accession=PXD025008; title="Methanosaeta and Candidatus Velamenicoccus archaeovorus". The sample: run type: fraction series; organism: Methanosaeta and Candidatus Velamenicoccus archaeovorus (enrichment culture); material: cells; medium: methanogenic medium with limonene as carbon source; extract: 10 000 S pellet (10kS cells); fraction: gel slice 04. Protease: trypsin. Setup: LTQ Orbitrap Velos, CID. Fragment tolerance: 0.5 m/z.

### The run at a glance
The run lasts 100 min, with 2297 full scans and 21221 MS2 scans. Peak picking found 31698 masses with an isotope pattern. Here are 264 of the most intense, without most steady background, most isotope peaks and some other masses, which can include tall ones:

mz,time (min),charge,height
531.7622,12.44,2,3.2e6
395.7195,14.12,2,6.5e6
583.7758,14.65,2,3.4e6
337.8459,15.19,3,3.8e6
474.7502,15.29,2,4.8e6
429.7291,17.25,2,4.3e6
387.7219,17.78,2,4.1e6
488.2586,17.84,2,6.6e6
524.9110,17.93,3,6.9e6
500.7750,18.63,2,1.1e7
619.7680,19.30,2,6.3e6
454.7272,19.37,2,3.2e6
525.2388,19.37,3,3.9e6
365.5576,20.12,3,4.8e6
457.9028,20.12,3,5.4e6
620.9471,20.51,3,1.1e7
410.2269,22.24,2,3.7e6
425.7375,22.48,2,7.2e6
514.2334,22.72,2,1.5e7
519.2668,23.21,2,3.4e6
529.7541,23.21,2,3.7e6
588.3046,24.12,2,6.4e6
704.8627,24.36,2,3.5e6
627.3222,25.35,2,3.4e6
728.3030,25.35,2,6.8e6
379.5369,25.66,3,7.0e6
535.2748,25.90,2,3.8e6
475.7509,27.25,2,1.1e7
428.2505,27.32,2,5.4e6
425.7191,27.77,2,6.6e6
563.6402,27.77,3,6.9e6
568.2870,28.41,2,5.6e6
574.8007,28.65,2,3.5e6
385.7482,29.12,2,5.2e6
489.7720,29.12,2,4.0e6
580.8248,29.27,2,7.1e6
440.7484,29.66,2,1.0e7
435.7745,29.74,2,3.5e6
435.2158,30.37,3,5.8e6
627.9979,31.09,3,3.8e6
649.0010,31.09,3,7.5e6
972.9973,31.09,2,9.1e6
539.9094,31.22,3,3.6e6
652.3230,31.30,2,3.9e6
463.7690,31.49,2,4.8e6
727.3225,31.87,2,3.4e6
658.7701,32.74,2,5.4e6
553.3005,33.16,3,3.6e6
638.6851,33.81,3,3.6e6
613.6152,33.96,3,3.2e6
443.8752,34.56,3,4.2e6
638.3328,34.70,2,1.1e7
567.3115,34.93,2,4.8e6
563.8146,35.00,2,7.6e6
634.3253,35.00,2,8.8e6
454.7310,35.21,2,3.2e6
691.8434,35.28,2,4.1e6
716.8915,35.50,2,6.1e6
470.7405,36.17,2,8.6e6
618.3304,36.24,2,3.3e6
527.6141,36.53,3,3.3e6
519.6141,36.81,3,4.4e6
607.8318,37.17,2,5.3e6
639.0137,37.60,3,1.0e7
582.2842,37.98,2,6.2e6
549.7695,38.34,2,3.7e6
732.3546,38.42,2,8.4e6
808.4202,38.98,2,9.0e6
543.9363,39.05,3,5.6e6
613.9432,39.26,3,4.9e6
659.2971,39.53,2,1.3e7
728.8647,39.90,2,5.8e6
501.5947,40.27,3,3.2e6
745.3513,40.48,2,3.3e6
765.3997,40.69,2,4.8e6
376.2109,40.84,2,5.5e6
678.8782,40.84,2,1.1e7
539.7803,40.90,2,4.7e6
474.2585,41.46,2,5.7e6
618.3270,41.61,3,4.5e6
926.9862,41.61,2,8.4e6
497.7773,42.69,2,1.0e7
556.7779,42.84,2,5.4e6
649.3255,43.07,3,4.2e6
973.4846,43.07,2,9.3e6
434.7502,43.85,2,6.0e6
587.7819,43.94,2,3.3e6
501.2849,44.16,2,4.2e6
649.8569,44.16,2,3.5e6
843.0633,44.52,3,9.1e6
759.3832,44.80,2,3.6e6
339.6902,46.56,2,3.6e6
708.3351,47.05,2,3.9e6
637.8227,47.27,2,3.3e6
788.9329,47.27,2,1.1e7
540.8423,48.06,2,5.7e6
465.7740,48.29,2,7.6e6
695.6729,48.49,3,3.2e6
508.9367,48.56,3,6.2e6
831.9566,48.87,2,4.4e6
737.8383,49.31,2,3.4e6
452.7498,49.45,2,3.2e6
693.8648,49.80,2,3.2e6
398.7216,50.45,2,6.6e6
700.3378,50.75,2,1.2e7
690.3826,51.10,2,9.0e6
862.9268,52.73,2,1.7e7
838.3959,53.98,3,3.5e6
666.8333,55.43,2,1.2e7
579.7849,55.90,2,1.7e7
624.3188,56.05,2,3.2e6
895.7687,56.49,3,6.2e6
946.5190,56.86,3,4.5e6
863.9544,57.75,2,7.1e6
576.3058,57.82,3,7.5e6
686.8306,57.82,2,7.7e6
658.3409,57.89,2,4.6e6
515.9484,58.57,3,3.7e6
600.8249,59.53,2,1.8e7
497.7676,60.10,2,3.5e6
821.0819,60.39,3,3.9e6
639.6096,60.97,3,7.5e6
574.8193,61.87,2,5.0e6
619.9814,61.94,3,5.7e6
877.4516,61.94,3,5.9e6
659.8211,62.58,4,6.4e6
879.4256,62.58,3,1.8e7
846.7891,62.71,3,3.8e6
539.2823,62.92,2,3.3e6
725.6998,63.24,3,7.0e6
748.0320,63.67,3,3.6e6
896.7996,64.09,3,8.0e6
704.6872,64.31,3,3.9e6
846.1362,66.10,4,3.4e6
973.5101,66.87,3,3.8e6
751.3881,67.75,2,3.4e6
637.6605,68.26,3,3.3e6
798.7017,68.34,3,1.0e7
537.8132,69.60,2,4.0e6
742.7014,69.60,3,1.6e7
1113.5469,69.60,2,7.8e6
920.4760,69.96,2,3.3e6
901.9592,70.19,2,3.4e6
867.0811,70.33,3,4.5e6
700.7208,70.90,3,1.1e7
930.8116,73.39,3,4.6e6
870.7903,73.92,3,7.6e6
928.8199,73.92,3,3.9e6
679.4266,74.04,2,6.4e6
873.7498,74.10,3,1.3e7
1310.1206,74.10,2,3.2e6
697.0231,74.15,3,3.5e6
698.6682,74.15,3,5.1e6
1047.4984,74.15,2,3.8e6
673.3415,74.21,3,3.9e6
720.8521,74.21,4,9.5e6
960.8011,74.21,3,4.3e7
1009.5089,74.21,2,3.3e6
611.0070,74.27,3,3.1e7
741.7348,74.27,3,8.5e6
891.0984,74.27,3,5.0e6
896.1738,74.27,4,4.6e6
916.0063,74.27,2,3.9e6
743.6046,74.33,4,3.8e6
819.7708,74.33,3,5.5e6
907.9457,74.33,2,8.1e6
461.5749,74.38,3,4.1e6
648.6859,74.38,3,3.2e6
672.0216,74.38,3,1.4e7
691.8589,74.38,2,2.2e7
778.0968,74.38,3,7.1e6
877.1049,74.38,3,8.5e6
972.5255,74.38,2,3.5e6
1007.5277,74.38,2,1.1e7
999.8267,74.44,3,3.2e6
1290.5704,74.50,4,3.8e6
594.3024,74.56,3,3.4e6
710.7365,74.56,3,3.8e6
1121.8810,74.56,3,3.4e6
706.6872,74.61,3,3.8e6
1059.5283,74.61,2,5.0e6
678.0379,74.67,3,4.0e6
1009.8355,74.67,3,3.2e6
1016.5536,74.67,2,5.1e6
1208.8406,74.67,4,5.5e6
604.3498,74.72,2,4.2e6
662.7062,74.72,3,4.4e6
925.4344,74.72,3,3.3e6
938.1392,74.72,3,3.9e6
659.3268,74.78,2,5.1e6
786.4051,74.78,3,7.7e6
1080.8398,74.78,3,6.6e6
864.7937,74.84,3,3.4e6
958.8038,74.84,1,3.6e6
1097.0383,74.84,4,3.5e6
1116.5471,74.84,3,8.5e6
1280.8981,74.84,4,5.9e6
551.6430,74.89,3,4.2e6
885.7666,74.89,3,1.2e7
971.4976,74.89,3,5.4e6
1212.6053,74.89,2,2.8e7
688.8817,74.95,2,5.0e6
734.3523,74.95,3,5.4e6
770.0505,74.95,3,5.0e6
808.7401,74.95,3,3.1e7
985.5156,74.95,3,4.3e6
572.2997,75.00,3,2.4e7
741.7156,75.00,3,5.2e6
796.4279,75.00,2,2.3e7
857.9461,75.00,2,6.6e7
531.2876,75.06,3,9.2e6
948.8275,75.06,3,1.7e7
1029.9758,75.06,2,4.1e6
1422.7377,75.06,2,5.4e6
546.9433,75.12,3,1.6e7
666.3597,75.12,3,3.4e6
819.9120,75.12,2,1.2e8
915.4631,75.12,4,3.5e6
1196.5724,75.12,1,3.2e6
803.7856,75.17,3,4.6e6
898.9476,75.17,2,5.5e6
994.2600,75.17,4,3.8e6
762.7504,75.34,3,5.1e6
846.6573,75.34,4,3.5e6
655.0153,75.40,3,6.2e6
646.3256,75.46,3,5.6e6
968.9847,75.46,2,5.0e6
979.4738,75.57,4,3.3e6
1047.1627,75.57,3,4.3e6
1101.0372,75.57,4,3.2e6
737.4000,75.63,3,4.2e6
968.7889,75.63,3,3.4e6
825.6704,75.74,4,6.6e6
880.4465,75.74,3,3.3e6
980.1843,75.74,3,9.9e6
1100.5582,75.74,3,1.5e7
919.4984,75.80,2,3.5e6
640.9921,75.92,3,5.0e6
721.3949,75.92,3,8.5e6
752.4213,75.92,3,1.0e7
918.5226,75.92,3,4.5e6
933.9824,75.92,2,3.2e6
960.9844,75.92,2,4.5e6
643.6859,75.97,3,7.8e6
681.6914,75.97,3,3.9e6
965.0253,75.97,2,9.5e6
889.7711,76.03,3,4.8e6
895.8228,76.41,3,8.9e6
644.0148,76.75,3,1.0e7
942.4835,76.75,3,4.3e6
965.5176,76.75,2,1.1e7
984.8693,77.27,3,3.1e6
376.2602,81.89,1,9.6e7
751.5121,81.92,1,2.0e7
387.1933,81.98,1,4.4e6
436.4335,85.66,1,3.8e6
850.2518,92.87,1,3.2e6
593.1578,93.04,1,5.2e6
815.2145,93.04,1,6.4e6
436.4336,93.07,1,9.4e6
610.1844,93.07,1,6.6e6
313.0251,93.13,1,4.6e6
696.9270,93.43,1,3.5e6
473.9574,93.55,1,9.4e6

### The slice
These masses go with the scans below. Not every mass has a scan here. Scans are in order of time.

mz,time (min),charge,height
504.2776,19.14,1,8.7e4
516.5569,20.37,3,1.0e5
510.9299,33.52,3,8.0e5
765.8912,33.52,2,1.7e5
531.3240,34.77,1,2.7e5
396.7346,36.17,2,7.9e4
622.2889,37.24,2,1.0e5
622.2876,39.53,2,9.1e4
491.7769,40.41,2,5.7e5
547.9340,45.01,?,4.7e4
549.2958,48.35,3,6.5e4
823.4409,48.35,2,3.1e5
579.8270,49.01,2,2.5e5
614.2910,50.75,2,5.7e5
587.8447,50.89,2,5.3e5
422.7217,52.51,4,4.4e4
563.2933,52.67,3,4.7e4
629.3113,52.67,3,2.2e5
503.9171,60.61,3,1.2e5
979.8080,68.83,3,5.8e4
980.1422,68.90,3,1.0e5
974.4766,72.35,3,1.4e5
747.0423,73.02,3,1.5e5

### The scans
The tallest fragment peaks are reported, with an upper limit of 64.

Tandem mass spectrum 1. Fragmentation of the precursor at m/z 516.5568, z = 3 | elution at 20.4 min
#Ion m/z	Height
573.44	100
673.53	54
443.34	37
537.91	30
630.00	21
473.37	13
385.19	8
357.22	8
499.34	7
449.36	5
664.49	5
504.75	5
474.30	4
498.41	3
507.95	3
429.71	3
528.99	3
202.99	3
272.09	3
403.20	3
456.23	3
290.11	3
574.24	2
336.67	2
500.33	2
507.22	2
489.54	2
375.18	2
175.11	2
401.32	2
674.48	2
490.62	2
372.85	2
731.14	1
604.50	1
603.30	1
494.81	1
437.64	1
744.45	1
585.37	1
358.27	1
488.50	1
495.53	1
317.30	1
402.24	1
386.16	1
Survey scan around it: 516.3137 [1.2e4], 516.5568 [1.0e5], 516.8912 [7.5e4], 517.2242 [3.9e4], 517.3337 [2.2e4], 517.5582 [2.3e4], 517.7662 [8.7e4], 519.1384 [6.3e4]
Peak labels: {"573.44": "y10^2", "673.53": "y12^2", "537.91": "y9^2", "630.00": "y11^2", "473.37": "y8^2", "385.19": "b4-H2O", "449.36": "y12^3", "664.49": "y12-H2O^2", "429.71": "y7^2", "202.99": "b2", "272.09": "b3-H2O", "403.20": "b4", "456.23": "b5-H2O", "290.11": "b3", "336.67": "b7-H2O^2", "386.16": "b4-H2O M+1"}
Candidate peptides:
1. SDSLAESNPM(ox)MGHR: 0.75
2. SDSLAESNPMM(ox)GHR: 0.20

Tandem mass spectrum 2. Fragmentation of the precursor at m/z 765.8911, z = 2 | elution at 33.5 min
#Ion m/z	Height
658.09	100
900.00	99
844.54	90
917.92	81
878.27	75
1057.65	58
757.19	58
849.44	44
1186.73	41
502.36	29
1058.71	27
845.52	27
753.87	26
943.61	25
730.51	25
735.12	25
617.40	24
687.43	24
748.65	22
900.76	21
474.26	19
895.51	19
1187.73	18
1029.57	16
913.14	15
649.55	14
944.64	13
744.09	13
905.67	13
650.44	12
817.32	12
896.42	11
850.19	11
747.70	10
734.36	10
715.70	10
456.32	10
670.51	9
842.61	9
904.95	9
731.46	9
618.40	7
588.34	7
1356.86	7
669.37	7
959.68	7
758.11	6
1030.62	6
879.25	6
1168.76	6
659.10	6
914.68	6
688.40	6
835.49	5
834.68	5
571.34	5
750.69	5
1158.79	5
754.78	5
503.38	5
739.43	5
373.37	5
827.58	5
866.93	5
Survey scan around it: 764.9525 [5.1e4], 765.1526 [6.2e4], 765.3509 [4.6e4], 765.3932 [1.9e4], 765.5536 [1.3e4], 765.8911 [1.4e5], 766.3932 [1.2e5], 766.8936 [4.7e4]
Peak labels: {"658.09": "y11^2", "844.54": "y7", "1057.65": "y9", "757.19": "precursor-H2O^2", "1186.73": "y10", "502.36": "y4", "1058.71": "y9 M+1", "845.52": "y7 M+1", "943.61": "y8", "730.51": "y6", "617.40": "y5", "687.43": "b6", "474.26": "b4", "1187.73": "y10 M+1", "1029.57": "b9", "944.64": "y8 M+1", "715.70": "y12^2", "456.32": "b4-H2O", "731.46": "y6 M+1", "618.40": "y5 M+1", "588.34": "b5", "1356.86": "b12", "669.37": "b6-H2O", "1030.62": "b9 M+1", "1168.76": "y10-H2O", "914.68": "b8", "688.40": "b6 M+1", "571.34": "b5-NH3", "1158.79": "b10", "503.38": "y4 M+1", "373.37": "y3", "827.58": "y7-NH3"}
Candidate peptides:
1. TDKENVNLDEVVR: 0.99

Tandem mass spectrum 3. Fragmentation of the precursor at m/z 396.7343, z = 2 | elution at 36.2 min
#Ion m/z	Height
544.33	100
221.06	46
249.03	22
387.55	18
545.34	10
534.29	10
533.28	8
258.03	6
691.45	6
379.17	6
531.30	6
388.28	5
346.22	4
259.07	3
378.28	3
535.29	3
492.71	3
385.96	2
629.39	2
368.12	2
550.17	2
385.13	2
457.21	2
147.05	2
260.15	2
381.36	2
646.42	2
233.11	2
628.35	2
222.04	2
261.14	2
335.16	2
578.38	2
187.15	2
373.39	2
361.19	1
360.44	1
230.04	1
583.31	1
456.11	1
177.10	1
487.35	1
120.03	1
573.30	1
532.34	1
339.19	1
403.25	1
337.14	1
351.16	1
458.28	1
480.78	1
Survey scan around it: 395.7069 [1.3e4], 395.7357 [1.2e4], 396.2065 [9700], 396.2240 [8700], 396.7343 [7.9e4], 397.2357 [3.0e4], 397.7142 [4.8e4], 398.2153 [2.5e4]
Peak labels: {"544.33": "y5", "221.06": "a2", "249.03": "b2", "387.55": "precursor-H2O^2", "545.34": "y5 M+1", "533.28": "b5", "691.45": "y6", "346.22": "y6^2", "629.39": "b6-NH3", "147.05": "y1", "260.15": "y2"}
Candidate peptides:
1. TFGNILK: 0.95

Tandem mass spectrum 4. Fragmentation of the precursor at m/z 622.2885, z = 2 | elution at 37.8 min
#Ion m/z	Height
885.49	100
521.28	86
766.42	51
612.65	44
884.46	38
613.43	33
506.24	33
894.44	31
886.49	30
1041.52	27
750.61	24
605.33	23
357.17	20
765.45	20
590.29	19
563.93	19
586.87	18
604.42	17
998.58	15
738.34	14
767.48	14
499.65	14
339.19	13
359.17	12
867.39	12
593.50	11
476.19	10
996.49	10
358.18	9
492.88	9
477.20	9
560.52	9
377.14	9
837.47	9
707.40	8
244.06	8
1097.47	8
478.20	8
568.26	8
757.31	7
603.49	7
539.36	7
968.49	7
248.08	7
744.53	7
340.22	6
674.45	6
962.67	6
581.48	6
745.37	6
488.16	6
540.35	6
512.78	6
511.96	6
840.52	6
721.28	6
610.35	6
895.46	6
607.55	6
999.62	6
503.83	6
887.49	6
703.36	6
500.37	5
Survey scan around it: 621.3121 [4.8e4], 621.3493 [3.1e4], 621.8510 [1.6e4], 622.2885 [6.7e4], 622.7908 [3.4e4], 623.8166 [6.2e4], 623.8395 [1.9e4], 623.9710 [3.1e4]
Peak labels: {"521.28": "y8^2", "766.42": "y6", "506.24": "y4", "894.44": "y7", "1041.52": "y8", "586.87": "y9^2", "738.34": "b6", "767.48": "y6 M+1", "359.17": "y3-H2O", "867.39": "b7", "996.49": "b8", "377.14": "y3", "1097.47": "b9", "478.20": "b4", "968.49": "a8", "248.08": "y2", "488.16": "y4-H2O", "721.28": "b6-NH3", "895.46": "y7 M+1"}
Candidate peptides:
1. AMM(ox)QFLEETK: 0.99

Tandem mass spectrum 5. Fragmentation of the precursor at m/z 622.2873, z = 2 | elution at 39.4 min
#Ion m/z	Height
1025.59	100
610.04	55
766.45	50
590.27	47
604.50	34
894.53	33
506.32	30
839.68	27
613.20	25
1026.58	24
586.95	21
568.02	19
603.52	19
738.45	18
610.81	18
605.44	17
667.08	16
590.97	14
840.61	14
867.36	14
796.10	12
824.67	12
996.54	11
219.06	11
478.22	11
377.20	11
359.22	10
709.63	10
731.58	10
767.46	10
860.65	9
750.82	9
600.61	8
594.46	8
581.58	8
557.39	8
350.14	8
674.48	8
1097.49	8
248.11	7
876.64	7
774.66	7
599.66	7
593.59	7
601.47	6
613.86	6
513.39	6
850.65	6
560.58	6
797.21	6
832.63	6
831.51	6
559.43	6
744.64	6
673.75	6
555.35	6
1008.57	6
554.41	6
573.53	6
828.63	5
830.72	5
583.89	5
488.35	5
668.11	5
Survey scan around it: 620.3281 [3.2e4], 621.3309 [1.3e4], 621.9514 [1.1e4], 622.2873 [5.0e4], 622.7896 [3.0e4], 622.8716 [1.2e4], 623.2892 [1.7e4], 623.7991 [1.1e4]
Same precursor as scan 4, but 2 min later. A modification may sit on another residue here, which would move the fragments between the two sites. Shared peaks include that scan's b8, b9, y2, y3, y4, y6, y7 and y9^2.
Peak labels: {"1025.59": "y8", "766.45": "y6", "894.53": "y7", "506.32": "y4", "613.20": "precursor-H2O^2", "1026.58": "y8 M+1", "586.95": "y9^2", "738.45": "b6", "867.36": "b7", "996.54": "b8", "219.06": "b2", "478.22": "b4", "377.20": "y3", "359.22": "y3-H2O", "767.46": "y6 M+1", "350.14": "b3", "1097.49": "b9", "248.11": "y2", "876.64": "y7-H2O", "513.39": "y8^2", "1008.57": "y8-NH3", "488.35": "y4-H2O"}
Candidate peptides:
1. AM(ox)MQFLEETK: 0.99

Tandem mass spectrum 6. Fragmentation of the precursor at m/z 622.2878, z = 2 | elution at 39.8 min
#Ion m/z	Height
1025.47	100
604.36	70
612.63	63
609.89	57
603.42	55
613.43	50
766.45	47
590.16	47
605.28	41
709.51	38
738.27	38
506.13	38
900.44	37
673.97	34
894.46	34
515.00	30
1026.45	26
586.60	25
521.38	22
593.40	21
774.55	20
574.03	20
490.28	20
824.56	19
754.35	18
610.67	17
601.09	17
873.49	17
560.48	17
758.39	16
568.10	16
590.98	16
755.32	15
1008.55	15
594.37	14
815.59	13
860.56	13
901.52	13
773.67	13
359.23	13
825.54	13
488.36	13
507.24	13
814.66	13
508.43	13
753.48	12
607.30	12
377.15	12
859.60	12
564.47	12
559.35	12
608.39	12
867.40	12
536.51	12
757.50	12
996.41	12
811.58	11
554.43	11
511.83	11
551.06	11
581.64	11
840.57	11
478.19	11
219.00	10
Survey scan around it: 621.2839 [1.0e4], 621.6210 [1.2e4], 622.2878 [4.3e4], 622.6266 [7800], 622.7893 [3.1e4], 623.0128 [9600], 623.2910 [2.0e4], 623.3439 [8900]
Same precursor as scan 5 and at about the same time. The peaks in common include scan 5's b6, b7, b8, y3, y4, y6, y7 and y8.
Peak labels: {"1025.47": "y8", "766.45": "y6", "738.27": "b6", "506.13": "y4", "894.46": "y7", "1026.45": "y8 M+1", "507.24": "y4 M+1", "607.30": "b5-H2O", "377.15": "y3", "867.40": "b7", "996.41": "b8", "478.19": "b4", "219.00": "b2"}
Candidate peptides:
1. AM(ox)MQFLEETK: 0.95

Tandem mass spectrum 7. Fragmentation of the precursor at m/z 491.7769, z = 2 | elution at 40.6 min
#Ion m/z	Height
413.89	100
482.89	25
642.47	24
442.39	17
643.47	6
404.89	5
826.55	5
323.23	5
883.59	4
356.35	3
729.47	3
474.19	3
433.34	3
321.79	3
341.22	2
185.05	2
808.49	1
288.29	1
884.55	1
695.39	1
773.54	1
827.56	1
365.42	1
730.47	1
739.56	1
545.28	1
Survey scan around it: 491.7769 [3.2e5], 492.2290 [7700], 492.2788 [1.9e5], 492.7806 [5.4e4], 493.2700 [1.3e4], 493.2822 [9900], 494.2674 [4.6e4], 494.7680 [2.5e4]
Peak labels: {"413.89": "y7^2", "482.89": "precursor-H2O^2", "642.47": "y5", "442.39": "y8^2", "643.47": "y5 M+1", "826.55": "y7", "323.23": "b4-H2O", "883.59": "y8", "356.35": "y6-H2O^2", "729.47": "y6", "433.34": "y8-H2O^2", "321.79": "y5^2", "341.22": "b4", "288.29": "y2", "884.55": "y8 M+1", "695.39": "b7", "827.56": "y7 M+1", "730.47": "y6 M+1"}
Candidate peptides:
1. VGPSPAWLR: 0.99

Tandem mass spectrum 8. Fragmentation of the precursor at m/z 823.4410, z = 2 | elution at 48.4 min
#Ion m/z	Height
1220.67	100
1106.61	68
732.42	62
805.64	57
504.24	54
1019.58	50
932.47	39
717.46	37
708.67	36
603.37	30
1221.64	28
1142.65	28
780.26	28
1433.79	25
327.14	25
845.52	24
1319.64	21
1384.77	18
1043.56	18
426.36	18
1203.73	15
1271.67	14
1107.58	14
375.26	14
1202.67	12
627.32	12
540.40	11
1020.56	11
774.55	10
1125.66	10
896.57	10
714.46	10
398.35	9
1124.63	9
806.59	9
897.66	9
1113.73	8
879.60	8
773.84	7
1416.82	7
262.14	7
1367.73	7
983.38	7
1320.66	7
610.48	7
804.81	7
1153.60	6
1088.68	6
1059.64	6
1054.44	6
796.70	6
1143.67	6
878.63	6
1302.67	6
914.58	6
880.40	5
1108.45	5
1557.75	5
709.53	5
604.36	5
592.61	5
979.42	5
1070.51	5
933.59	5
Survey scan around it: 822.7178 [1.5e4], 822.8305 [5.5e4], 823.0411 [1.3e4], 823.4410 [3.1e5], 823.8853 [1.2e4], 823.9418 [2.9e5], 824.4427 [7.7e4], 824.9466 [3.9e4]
Peak labels: {"1220.67": "y11", "1106.61": "y10", "732.42": "y6", "504.24": "y4", "1019.58": "y9", "932.47": "y8", "717.46": "y13^2", "603.37": "y5", "1221.64": "y11 M+1", "1142.65": "b11", "1433.79": "y13", "327.14": "b3", "845.52": "y7", "1319.64": "y12", "1384.77": "b13", "1043.56": "b10", "426.36": "b4", "1271.67": "b12", "1107.58": "y10 M+1", "375.26": "y3", "1202.67": "y11-H2O", "627.32": "b6", "540.40": "b5", "1020.56": "y9 M+1", "1125.66": "b11-NH3", "896.57": "b9-H2O", "714.46": "b7", "398.35": "a4", "1124.63": "b11-H2O", "1416.82": "y13-NH3", "262.14": "y2", "1367.73": "b13-NH3", "1320.66": "y12 M+1", "610.48": "b6-NH3", "1088.68": "y10-H2O", "1143.67": "b11 M+1", "1302.67": "y12-NH3", "604.36": "y5 M+1", "933.59": "y8 M+1"}
Candidate peptides:
1. VINVNSSSIEVEISR: 0.99

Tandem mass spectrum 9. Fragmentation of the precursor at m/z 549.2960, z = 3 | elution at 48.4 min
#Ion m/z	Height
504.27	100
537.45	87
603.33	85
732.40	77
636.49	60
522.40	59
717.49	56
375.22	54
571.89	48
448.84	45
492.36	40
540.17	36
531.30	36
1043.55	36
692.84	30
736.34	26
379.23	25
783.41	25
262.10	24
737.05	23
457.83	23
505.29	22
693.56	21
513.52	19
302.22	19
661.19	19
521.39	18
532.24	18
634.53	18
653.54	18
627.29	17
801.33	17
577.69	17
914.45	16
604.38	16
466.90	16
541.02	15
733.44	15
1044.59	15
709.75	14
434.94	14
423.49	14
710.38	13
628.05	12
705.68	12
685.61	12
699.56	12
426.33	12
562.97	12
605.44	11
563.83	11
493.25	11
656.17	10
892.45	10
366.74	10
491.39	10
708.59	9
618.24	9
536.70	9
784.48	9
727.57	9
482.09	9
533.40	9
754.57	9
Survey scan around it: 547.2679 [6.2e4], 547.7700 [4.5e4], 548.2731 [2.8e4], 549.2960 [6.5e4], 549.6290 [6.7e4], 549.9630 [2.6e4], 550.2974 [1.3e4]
Same neutral mass as scan 8, in a different charge state and at about the same time. Shared peaks include that scan's b6, b10, y2, y3, y4, y5, y6 and y13^2.
Peak labels: {"504.27": "y4", "603.33": "y5", "732.40": "y6", "636.49": "b12^2", "522.40": "b10^2", "717.49": "y13^2", "375.22": "y3", "571.89": "b11^2", "448.84": "b9-H2O^2", "540.17": "b5", "1043.55": "b10", "692.84": "b13^2", "736.34": "b14^2", "783.41": "b8-H2O", "262.10": "y2", "457.83": "b9^2 or y8-H2O^2", "505.29": "y4 M+1", "302.22": "y5^2", "627.29": "b6", "801.33": "b8", "914.45": "b9", "604.38": "y5 M+1", "466.90": "y8^2", "541.02": "b5 M+1", "733.44": "y6 M+1", "1044.59": "b10 M+1", "423.49": "y7^2", "426.33": "b4", "562.97": "b11-H2O^2", "366.74": "y6^2", "784.48": "b8-H2O M+1", "727.57": "b14-H2O^2"}
Candidate peptides:
1. VINVNSSSIEVEISR: 0.99

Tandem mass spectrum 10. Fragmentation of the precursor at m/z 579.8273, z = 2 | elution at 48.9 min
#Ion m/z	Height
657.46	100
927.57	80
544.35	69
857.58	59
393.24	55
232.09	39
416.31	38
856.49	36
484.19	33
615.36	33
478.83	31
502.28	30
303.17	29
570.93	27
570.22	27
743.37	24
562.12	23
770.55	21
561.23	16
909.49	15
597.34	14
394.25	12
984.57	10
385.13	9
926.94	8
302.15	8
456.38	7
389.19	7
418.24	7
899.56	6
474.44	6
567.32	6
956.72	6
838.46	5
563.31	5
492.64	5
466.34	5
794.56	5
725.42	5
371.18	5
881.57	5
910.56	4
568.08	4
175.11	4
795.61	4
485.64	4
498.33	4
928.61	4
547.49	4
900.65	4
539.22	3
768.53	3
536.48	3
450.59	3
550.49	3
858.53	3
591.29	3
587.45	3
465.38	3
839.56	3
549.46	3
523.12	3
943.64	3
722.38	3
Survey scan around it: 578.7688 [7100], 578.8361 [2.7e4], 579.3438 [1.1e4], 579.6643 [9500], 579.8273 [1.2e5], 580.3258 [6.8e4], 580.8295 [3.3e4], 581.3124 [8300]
Peak labels: {"657.46": "y6", "927.57": "b9", "544.35": "y5", "857.58": "y8", "232.09": "y2", "416.31": "y4", "856.49": "b8", "484.19": "b5-H2O", "615.36": "b6", "478.83": "y9^2", "502.28": "b5", "303.17": "y3", "570.93": "precursor-H2O^2", "743.37": "b7", "770.55": "y7", "909.49": "b9-H2O", "597.34": "b6-H2O", "984.57": "b10", "302.15": "b3", "389.19": "b4", "899.56": "a9", "838.46": "b8-H2O", "725.42": "b7-H2O", "371.18": "b4-H2O", "928.61": "b9 M+1", "536.48": "y10^2", "858.53": "y8 M+1"}
Candidate peptides:
1. SDVSLIQLAGR: 0.99

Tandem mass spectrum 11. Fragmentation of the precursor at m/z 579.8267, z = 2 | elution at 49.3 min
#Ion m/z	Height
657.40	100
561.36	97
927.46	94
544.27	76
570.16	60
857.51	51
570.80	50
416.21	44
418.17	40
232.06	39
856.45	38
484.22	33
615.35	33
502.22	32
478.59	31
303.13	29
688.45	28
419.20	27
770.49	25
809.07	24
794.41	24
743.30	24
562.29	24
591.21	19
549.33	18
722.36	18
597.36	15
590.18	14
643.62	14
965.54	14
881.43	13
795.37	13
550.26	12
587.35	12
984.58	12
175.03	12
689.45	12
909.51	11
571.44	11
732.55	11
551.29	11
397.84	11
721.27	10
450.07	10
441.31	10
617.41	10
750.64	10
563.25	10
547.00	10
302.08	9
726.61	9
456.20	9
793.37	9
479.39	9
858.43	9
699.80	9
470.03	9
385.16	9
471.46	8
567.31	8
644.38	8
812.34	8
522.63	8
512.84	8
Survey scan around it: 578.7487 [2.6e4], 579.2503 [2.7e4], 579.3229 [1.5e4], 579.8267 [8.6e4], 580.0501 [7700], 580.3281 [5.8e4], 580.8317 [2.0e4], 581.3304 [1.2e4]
The same precursor as scan 10 and at about the same time. Shared peaks include scan 10's b10, y2, y3, y4, y5, y6, y7 and y8.
Peak labels: {"657.40": "y6", "927.46": "b9", "544.27": "y5", "857.51": "y8", "570.80": "precursor-H2O^2", "416.21": "y4", "232.06": "y2", "856.45": "b8", "484.22": "b5-H2O", "615.35": "b6", "502.22": "b5", "303.13": "y3", "770.49": "y7", "743.30": "b7", "597.36": "b6-H2O", "587.35": "a6", "984.58": "b10", "175.03": "a2 or y1", "909.51": "b9-H2O", "302.08": "b3", "858.43": "y8 M+1"}
Candidate peptides:
1. SDVSLIQLAGR: 0.99

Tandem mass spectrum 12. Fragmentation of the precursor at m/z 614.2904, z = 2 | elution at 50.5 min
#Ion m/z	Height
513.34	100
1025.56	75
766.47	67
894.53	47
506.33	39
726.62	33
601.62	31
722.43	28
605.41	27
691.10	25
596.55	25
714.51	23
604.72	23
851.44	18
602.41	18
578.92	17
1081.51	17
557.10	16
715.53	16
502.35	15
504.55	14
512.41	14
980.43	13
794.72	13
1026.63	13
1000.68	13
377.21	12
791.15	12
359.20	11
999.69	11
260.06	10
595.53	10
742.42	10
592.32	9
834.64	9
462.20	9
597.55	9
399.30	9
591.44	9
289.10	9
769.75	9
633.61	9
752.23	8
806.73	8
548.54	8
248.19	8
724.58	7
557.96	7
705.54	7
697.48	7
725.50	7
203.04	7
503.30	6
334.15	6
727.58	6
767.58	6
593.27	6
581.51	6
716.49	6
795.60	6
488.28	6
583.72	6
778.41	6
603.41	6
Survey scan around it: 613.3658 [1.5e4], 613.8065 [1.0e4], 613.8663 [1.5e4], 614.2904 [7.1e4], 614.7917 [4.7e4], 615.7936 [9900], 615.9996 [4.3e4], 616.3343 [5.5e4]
Compared with scan 5, this peptide measures about 15.99 Da lighter. Recurring here: scan 5's y2, y3, y4, y6, y7, y8 and y8^2. Moved by the same mass: that scan's b2 to 203.04, b3 to 334.15, b4 to 462.20, b6 to 722.43, b7 to 851.44.
Peak labels: {"513.34": "y8^2", "1025.56": "y8", "766.47": "y6", "894.53": "y7", "506.33": "y4", "722.43": "b6", "605.41": "precursor-H2O^2", "851.44": "b7", "578.92": "y9^2", "1081.51": "b9", "980.43": "b8", "1026.63": "y8 M+1", "377.21": "y3", "359.20": "y3-H2O", "592.32": "b5-NH3", "462.20": "b4", "248.19": "y2", "203.04": "b2", "334.15": "b3", "767.58": "y6 M+1", "488.28": "y4-H2O"}
Candidate peptides:
1. AMMQFLEETK: 0.99

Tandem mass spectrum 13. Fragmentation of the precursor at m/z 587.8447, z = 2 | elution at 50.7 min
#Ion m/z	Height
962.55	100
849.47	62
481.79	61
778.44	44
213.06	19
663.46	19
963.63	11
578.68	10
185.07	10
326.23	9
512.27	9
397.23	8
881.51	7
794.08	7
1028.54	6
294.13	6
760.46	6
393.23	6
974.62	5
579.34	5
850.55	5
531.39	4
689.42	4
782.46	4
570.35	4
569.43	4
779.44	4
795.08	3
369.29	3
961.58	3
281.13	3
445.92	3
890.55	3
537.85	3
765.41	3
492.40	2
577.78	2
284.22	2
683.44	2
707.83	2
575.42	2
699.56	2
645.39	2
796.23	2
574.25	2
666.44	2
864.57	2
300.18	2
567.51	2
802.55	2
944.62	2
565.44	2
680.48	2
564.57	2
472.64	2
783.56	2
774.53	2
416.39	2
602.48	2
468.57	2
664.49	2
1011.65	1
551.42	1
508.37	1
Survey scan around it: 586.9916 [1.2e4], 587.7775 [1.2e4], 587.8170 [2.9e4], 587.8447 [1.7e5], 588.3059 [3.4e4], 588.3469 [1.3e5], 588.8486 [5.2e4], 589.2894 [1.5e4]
Peak labels: {"962.55": "y9", "849.47": "y8", "481.79": "y9^2", "778.44": "y7", "213.06": "b2", "663.46": "y6", "963.63": "y9 M+1", "578.68": "precursor-H2O^2", "185.07": "a2", "326.23": "b3", "512.27": "b5", "397.23": "b4", "881.51": "b9", "1028.54": "b10", "294.13": "y2", "760.46": "y7-H2O", "393.23": "y3", "850.55": "y8 M+1", "531.39": "y10^2", "782.46": "b8", "569.43": "b6", "779.44": "y7 M+1", "369.29": "a4", "765.41": "b8-NH3", "492.40": "y4", "683.44": "b7", "645.39": "y6-H2O", "783.56": "b8 M+1", "664.49": "y6 M+1"}
Candidate peptides:
1. LVIADGNVVFK: 0.99

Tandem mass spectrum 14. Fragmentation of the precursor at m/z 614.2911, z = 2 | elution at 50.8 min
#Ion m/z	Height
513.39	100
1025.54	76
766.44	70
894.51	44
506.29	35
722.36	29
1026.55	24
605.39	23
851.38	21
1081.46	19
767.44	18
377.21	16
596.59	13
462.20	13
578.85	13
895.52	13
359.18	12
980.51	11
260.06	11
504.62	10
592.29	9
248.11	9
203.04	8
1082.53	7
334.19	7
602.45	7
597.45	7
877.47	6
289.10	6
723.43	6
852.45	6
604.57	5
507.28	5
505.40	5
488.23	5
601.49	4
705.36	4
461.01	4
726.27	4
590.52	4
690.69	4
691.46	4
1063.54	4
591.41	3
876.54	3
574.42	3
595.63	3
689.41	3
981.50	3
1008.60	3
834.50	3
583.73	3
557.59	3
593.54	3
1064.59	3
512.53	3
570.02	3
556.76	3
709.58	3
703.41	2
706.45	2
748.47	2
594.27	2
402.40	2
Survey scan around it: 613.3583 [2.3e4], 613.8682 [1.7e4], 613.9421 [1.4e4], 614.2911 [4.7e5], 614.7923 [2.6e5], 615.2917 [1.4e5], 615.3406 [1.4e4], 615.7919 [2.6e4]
Same precursor as scan 12 and at about the same time. Shared peaks include that scan's y2, y3, y4, y6, y7, y8, y8^2 and y9^2.
Peak labels: {"513.39": "y8^2", "1025.54": "y8", "766.44": "y6", "894.51": "y7", "506.29": "y4", "722.36": "b6", "1026.55": "y8 M+1", "605.39": "precursor-H2O^2", "851.38": "b7", "1081.46": "b9", "767.44": "y6 M+1", "377.21": "y3", "462.20": "b4", "578.85": "y9^2", "895.52": "y7 M+1", "359.18": "y3-H2O", "980.51": "b8", "592.29": "b5-NH3", "248.11": "y2", "203.04": "b2", "1082.53": "b9 M+1", "334.19": "b3", "877.47": "y7-NH3", "723.43": "b6 M+1", "852.45": "b7 M+1", "507.28": "y4 M+1", "488.23": "y4-H2O", "705.36": "b6-NH3", "1063.54": "b9-H2O", "876.54": "y7-H2O", "981.50": "b8 M+1", "706.45": "b6-NH3 M+1", "748.47": "y6-H2O"}
Candidate peptides:
1. AMMQFLEETK: 0.99

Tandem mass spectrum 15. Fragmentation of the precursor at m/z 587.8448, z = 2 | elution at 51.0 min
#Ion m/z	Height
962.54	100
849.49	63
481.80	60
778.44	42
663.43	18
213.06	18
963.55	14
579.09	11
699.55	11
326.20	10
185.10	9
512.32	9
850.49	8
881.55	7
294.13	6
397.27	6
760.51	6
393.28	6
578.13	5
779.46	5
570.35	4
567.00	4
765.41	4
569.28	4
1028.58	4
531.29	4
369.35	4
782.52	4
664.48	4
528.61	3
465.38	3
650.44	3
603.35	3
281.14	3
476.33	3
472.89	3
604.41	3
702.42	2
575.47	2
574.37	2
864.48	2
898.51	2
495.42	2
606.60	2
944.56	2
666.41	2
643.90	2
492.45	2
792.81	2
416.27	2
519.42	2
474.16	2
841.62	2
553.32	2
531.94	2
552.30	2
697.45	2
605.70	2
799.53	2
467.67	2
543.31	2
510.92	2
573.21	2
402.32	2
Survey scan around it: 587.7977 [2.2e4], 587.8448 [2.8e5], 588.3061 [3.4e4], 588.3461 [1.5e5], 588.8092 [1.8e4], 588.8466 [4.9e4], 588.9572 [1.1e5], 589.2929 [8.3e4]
The same precursor as scan 13 and at about the same time. Shared peaks include that scan's y2, y3, y6, y7, y8, y9, y9^2 and y10^2.
Peak labels: {"962.54": "y9", "849.49": "y8", "481.80": "y9^2", "778.44": "y7", "663.43": "y6", "213.06": "b2", "963.55": "y9 M+1", "579.09": "precursor-H2O^2", "326.20": "b3", "185.10": "a2", "512.32": "b5", "850.49": "y8 M+1", "881.55": "b9", "294.13": "y2", "397.27": "b4", "760.51": "y7-H2O", "393.28": "y3", "779.46": "y7 M+1", "765.41": "b8-NH3", "569.28": "b6", "1028.58": "b10", "531.29": "y10^2", "369.35": "a4", "782.52": "b8", "664.48": "y6 M+1", "864.48": "b9-NH3", "944.56": "y9-H2O", "666.41": "b7-NH3"}
Candidate peptides:
1. LVIADGNVVFK: 0.99

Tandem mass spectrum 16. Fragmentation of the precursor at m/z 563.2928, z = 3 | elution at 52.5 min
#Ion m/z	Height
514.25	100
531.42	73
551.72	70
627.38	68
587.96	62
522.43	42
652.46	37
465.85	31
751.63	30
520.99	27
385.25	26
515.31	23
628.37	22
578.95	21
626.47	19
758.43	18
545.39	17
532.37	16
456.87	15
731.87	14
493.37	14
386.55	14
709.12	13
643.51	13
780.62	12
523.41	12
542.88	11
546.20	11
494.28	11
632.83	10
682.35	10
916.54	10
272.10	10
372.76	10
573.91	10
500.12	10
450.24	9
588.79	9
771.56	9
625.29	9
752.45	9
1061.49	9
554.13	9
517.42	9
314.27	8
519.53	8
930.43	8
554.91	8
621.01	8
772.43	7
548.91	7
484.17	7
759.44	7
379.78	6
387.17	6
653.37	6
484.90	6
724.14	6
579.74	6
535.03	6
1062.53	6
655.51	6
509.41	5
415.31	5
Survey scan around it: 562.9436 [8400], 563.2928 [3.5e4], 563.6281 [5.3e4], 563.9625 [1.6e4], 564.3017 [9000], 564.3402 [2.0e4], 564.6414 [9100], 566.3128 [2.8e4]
Peak labels: {"514.25": "y4", "531.42": "b9^2", "627.38": "y5", "587.96": "b10^2", "522.43": "b9-H2O^2", "652.46": "b11^2", "465.85": "b8^2", "385.25": "y3", "515.31": "y4 M+1", "628.37": "y5 M+1", "578.95": "b10-H2O^2", "758.43": "y6", "456.87": "b8-H2O^2", "709.12": "b12^2", "643.51": "b11-H2O^2", "780.62": "y13^2", "916.54": "y8", "272.10": "y2", "625.29": "b5", "1061.49": "b9", "314.27": "y5^2", "930.43": "b8", "759.44": "y6 M+1", "379.78": "y6^2", "724.14": "y12^2", "1062.53": "b9 M+1", "415.31": "b7^2"}
Candidate peptides:
1. KIDHMFGTMIEIPR: 0.99

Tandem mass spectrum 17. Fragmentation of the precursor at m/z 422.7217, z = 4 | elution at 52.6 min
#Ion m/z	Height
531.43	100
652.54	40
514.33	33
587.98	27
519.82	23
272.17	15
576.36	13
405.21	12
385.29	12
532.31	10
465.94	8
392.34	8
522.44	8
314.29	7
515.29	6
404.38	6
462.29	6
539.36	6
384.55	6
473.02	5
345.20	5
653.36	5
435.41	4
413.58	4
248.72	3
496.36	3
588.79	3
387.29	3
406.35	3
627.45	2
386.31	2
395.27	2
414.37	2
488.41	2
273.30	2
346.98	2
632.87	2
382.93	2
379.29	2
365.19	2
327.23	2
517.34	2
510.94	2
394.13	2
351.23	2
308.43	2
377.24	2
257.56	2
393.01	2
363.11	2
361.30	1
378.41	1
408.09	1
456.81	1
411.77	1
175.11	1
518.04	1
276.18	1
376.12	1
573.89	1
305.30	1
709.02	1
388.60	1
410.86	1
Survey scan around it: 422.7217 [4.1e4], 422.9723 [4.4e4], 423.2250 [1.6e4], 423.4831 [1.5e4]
The same neutral mass as scan 16, in a different charge state and at about the same time. Recurring here: that scan's b9^2, b10^2, b11^2, y2, y3, y4, y5 and y5^2.
Peak labels: {"531.43": "b9^2", "652.54": "b11^2", "514.33": "y4", "587.98": "b10^2", "272.17": "y2", "385.29": "y3", "465.94": "b8^2", "314.29": "y5^2", "515.29": "y4 M+1", "496.36": "y4-H2O", "627.45": "y5", "386.31": "y3 M+1"}
Candidate peptides:
1. KIDHMFGTMIEIPR: 0.99

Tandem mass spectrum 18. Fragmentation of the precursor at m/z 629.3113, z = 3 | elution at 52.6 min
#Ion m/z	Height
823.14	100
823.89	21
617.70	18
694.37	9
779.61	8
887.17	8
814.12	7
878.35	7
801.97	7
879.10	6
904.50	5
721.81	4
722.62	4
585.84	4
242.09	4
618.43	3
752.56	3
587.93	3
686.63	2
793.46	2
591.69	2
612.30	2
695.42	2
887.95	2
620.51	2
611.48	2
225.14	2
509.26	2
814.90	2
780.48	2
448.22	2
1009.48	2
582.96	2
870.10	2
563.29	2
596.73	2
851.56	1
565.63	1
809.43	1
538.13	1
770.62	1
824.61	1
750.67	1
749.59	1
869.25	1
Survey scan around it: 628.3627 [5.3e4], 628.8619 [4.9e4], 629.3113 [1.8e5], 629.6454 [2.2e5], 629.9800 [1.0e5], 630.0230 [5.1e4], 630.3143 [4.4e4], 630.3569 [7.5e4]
Peak labels: {"823.14": "y15^2", "694.37": "y6", "779.61": "y14^2", "887.17": "y16^2", "721.81": "y13^2", "242.09": "b2", "587.93": "b11-H2O^2", "686.63": "y12^2", "793.46": "y7", "695.42": "y6 M+1"}
Candidate peptides:
1. LQSDASFKDTVMDTISK: 0.99

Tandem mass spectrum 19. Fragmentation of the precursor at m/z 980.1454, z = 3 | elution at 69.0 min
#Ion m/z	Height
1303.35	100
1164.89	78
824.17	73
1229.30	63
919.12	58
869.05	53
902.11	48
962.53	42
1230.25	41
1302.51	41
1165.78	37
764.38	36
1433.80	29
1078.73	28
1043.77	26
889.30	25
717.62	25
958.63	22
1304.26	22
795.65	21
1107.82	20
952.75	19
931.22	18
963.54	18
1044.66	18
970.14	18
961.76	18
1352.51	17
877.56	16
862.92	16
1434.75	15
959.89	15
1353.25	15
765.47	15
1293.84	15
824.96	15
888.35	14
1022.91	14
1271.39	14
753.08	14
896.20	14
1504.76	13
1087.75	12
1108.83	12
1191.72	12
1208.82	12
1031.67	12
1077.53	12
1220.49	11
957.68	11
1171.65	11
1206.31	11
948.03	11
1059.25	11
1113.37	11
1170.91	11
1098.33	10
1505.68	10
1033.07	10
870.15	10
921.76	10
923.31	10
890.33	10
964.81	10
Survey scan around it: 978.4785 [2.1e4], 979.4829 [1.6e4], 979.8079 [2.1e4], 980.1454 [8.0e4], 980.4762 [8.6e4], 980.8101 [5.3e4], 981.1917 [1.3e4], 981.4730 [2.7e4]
Peak labels: {"1164.89": "y20^2", "824.17": "y15^2", "1229.30": "y21^2", "869.05": "y22^3", "902.11": "y23^3", "1302.51": "y22^2", "764.38": "y6", "1433.80": "y13", "1043.77": "y18^2", "717.62": "y13^2", "795.65": "y14^2", "1107.82": "y19^2", "931.22": "b16^2", "970.14": "y17^2", "1352.51": "y23^2", "877.56": "y7", "1434.75": "y13 M+1", "765.47": "y6 M+1", "753.08": "b12^2", "1504.76": "b12", "1087.75": "b19^2", "1077.53": "y9", "1505.68": "b12 M+1"}
Candidate peptides:
1. SFVFENQM(ox)YEGRPTGTVTIFLDDVR isolated at M+1: 0.90
2. SFVFEN(deam)QM(ox)YEGRPTGTVTIFLDDVR: 0.05

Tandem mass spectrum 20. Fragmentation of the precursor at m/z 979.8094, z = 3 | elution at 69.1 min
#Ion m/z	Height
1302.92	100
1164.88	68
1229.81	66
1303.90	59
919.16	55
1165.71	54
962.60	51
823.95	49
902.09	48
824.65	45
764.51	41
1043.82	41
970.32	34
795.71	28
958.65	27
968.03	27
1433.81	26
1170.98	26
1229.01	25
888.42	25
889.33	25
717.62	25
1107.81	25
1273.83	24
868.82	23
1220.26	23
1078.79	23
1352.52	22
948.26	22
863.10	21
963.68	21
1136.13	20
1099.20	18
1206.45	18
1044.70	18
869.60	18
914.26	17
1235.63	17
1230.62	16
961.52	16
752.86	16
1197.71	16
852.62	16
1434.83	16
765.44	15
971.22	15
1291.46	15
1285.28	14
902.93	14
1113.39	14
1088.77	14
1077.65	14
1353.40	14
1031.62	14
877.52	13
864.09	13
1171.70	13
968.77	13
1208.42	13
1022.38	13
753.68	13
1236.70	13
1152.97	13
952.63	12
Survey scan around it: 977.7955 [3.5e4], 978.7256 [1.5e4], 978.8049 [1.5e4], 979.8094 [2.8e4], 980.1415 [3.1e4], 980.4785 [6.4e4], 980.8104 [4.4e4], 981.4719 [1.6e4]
Peak labels: {"1302.92": "y22^2", "1164.88": "y20^2", "823.95": "y15^2", "902.09": "y23^3", "764.51": "y6", "1043.82": "y18^2", "970.32": "y17^2", "795.71": "y14^2", "1433.81": "y13", "1229.01": "y21^2", "888.42": "y16^2", "717.62": "y13^2", "1107.81": "y19^2", "1352.52": "y23^2", "1235.63": "y11", "752.86": "b12^2", "1434.83": "y13 M+1", "765.44": "y6 M+1", "1291.46": "b10", "1077.65": "y9", "877.52": "y7", "1236.70": "y11 M+1"}
Candidate peptides:
1. SFVFENQM(ox)YEGRPTGTVTIFLDDVR: 0.99

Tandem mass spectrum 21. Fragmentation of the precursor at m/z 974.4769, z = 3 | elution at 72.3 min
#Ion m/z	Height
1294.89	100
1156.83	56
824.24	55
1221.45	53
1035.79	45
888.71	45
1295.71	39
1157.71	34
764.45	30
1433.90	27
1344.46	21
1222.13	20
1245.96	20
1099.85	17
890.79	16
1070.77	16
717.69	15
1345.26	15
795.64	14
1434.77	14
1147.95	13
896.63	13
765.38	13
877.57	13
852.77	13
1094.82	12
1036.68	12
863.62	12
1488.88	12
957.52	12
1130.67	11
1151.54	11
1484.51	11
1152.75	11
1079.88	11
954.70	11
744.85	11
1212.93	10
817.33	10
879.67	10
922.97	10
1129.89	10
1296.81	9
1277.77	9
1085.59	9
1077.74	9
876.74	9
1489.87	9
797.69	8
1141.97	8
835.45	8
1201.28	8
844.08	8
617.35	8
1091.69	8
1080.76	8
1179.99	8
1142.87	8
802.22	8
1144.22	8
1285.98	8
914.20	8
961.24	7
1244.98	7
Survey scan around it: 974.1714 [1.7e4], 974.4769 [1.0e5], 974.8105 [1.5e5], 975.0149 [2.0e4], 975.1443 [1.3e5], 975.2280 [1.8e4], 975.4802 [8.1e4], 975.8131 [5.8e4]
Relative to scan 20, the neutral mass is about 16.00 Da lighter. Recurring here: scan 20's y6, y7, y9, y13, y13^2, y14^2, y15^2 and y16^2. Moved by the same mass, divided by the ion's charge: that scan's b12^2 to 744.85, y18^2 to 1035.79, y19^2 to 1099.85, y20^2 to 1156.83, y21^2 to 1221.45.
Peak labels: {"1294.89": "y22^2", "1156.83": "y20^2", "824.24": "y15^2", "1221.45": "y21^2", "1035.79": "y18^2", "888.71": "y16^2", "764.45": "y6", "1433.90": "y13", "1344.46": "y23^2", "1099.85": "y19^2", "1070.77": "b19-H2O^2", "717.69": "y13^2", "795.64": "y14^2", "1434.77": "y13 M+1", "765.38": "y6 M+1", "877.57": "y7", "863.62": "b15-H2O^2 or y22^3", "1488.88": "b12", "1079.88": "b19^2", "744.85": "b12^2", "922.97": "b16^2", "1077.74": "y9", "1489.87": "b12 M+1", "844.08": "b14^2", "617.35": "y5", "1144.22": "b20-H2O^2", "914.20": "b16-H2O^2", "961.24": "y17-H2O^2"}
Candidate peptides:
1. SFVFENQMYEGRPTGTVTIFLDDVR: 0.99

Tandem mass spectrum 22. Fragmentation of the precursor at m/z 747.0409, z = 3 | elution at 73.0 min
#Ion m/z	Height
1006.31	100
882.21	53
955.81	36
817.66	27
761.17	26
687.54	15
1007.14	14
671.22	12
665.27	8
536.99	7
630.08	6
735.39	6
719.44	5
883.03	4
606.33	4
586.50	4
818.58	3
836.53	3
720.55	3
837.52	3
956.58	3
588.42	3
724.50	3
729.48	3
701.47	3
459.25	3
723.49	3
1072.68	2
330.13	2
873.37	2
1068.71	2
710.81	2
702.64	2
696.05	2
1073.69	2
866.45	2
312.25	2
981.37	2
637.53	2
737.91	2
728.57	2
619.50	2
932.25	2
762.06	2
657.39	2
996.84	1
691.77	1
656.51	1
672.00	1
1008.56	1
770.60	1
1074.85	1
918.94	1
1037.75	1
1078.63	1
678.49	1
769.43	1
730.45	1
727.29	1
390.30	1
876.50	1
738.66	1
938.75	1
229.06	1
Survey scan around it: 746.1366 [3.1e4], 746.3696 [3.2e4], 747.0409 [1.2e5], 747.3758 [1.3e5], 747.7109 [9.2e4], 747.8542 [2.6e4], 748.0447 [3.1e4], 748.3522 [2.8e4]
Peak labels: {"1006.31": "y17^2", "882.21": "y15^2", "955.81": "y16^2", "817.66": "y14^2", "761.17": "y13^2", "687.54": "y12^2", "671.22": "y17^3", "536.99": "y9^2", "630.08": "y11^2", "719.44": "b6", "606.33": "b5", "586.50": "y10^2", "701.47": "b6-H2O", "459.25": "b4-H2O", "1072.68": "y9", "330.13": "b3", "1073.69": "y9 M+1"}
Candidate peptides:
1. DITFELFDSVPVSEDERIK: 0.99

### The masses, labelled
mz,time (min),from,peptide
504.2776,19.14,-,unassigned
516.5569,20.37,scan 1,SDSLAESNPM(ox)MGHR (site uncertain)
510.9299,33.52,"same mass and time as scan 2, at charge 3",TDKENVNLDEVVR
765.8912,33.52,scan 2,TDKENVNLDEVVR
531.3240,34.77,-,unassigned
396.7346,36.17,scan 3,TFGNILK
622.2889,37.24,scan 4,AMM(ox)QFLEETK
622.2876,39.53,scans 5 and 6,AM(ox)MQFLEETK
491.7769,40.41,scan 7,VGPSPAWLR
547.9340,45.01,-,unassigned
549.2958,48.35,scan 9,VINVNSSSIEVEISR
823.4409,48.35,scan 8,VINVNSSSIEVEISR
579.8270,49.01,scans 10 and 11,SDVSLIQLAGR
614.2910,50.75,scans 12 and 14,AMMQFLEETK
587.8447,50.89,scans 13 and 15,LVIADGNVVFK
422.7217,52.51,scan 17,KIDHMFGTMIEIPR
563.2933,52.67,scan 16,KIDHMFGTMIEIPR
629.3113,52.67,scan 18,LQSDASFKDTVMDTISK
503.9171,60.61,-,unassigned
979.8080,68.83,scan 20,SFVFENQM(ox)YEGRPTGTVTIFLDDVR
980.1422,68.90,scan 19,SFVFENQM(ox)YEGRPTGTVTIFLDDVR isolated at M+1
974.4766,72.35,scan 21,SFVFENQMYEGRPTGTVTIFLDDVR
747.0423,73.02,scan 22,DITFELFDSVPVSEDERIK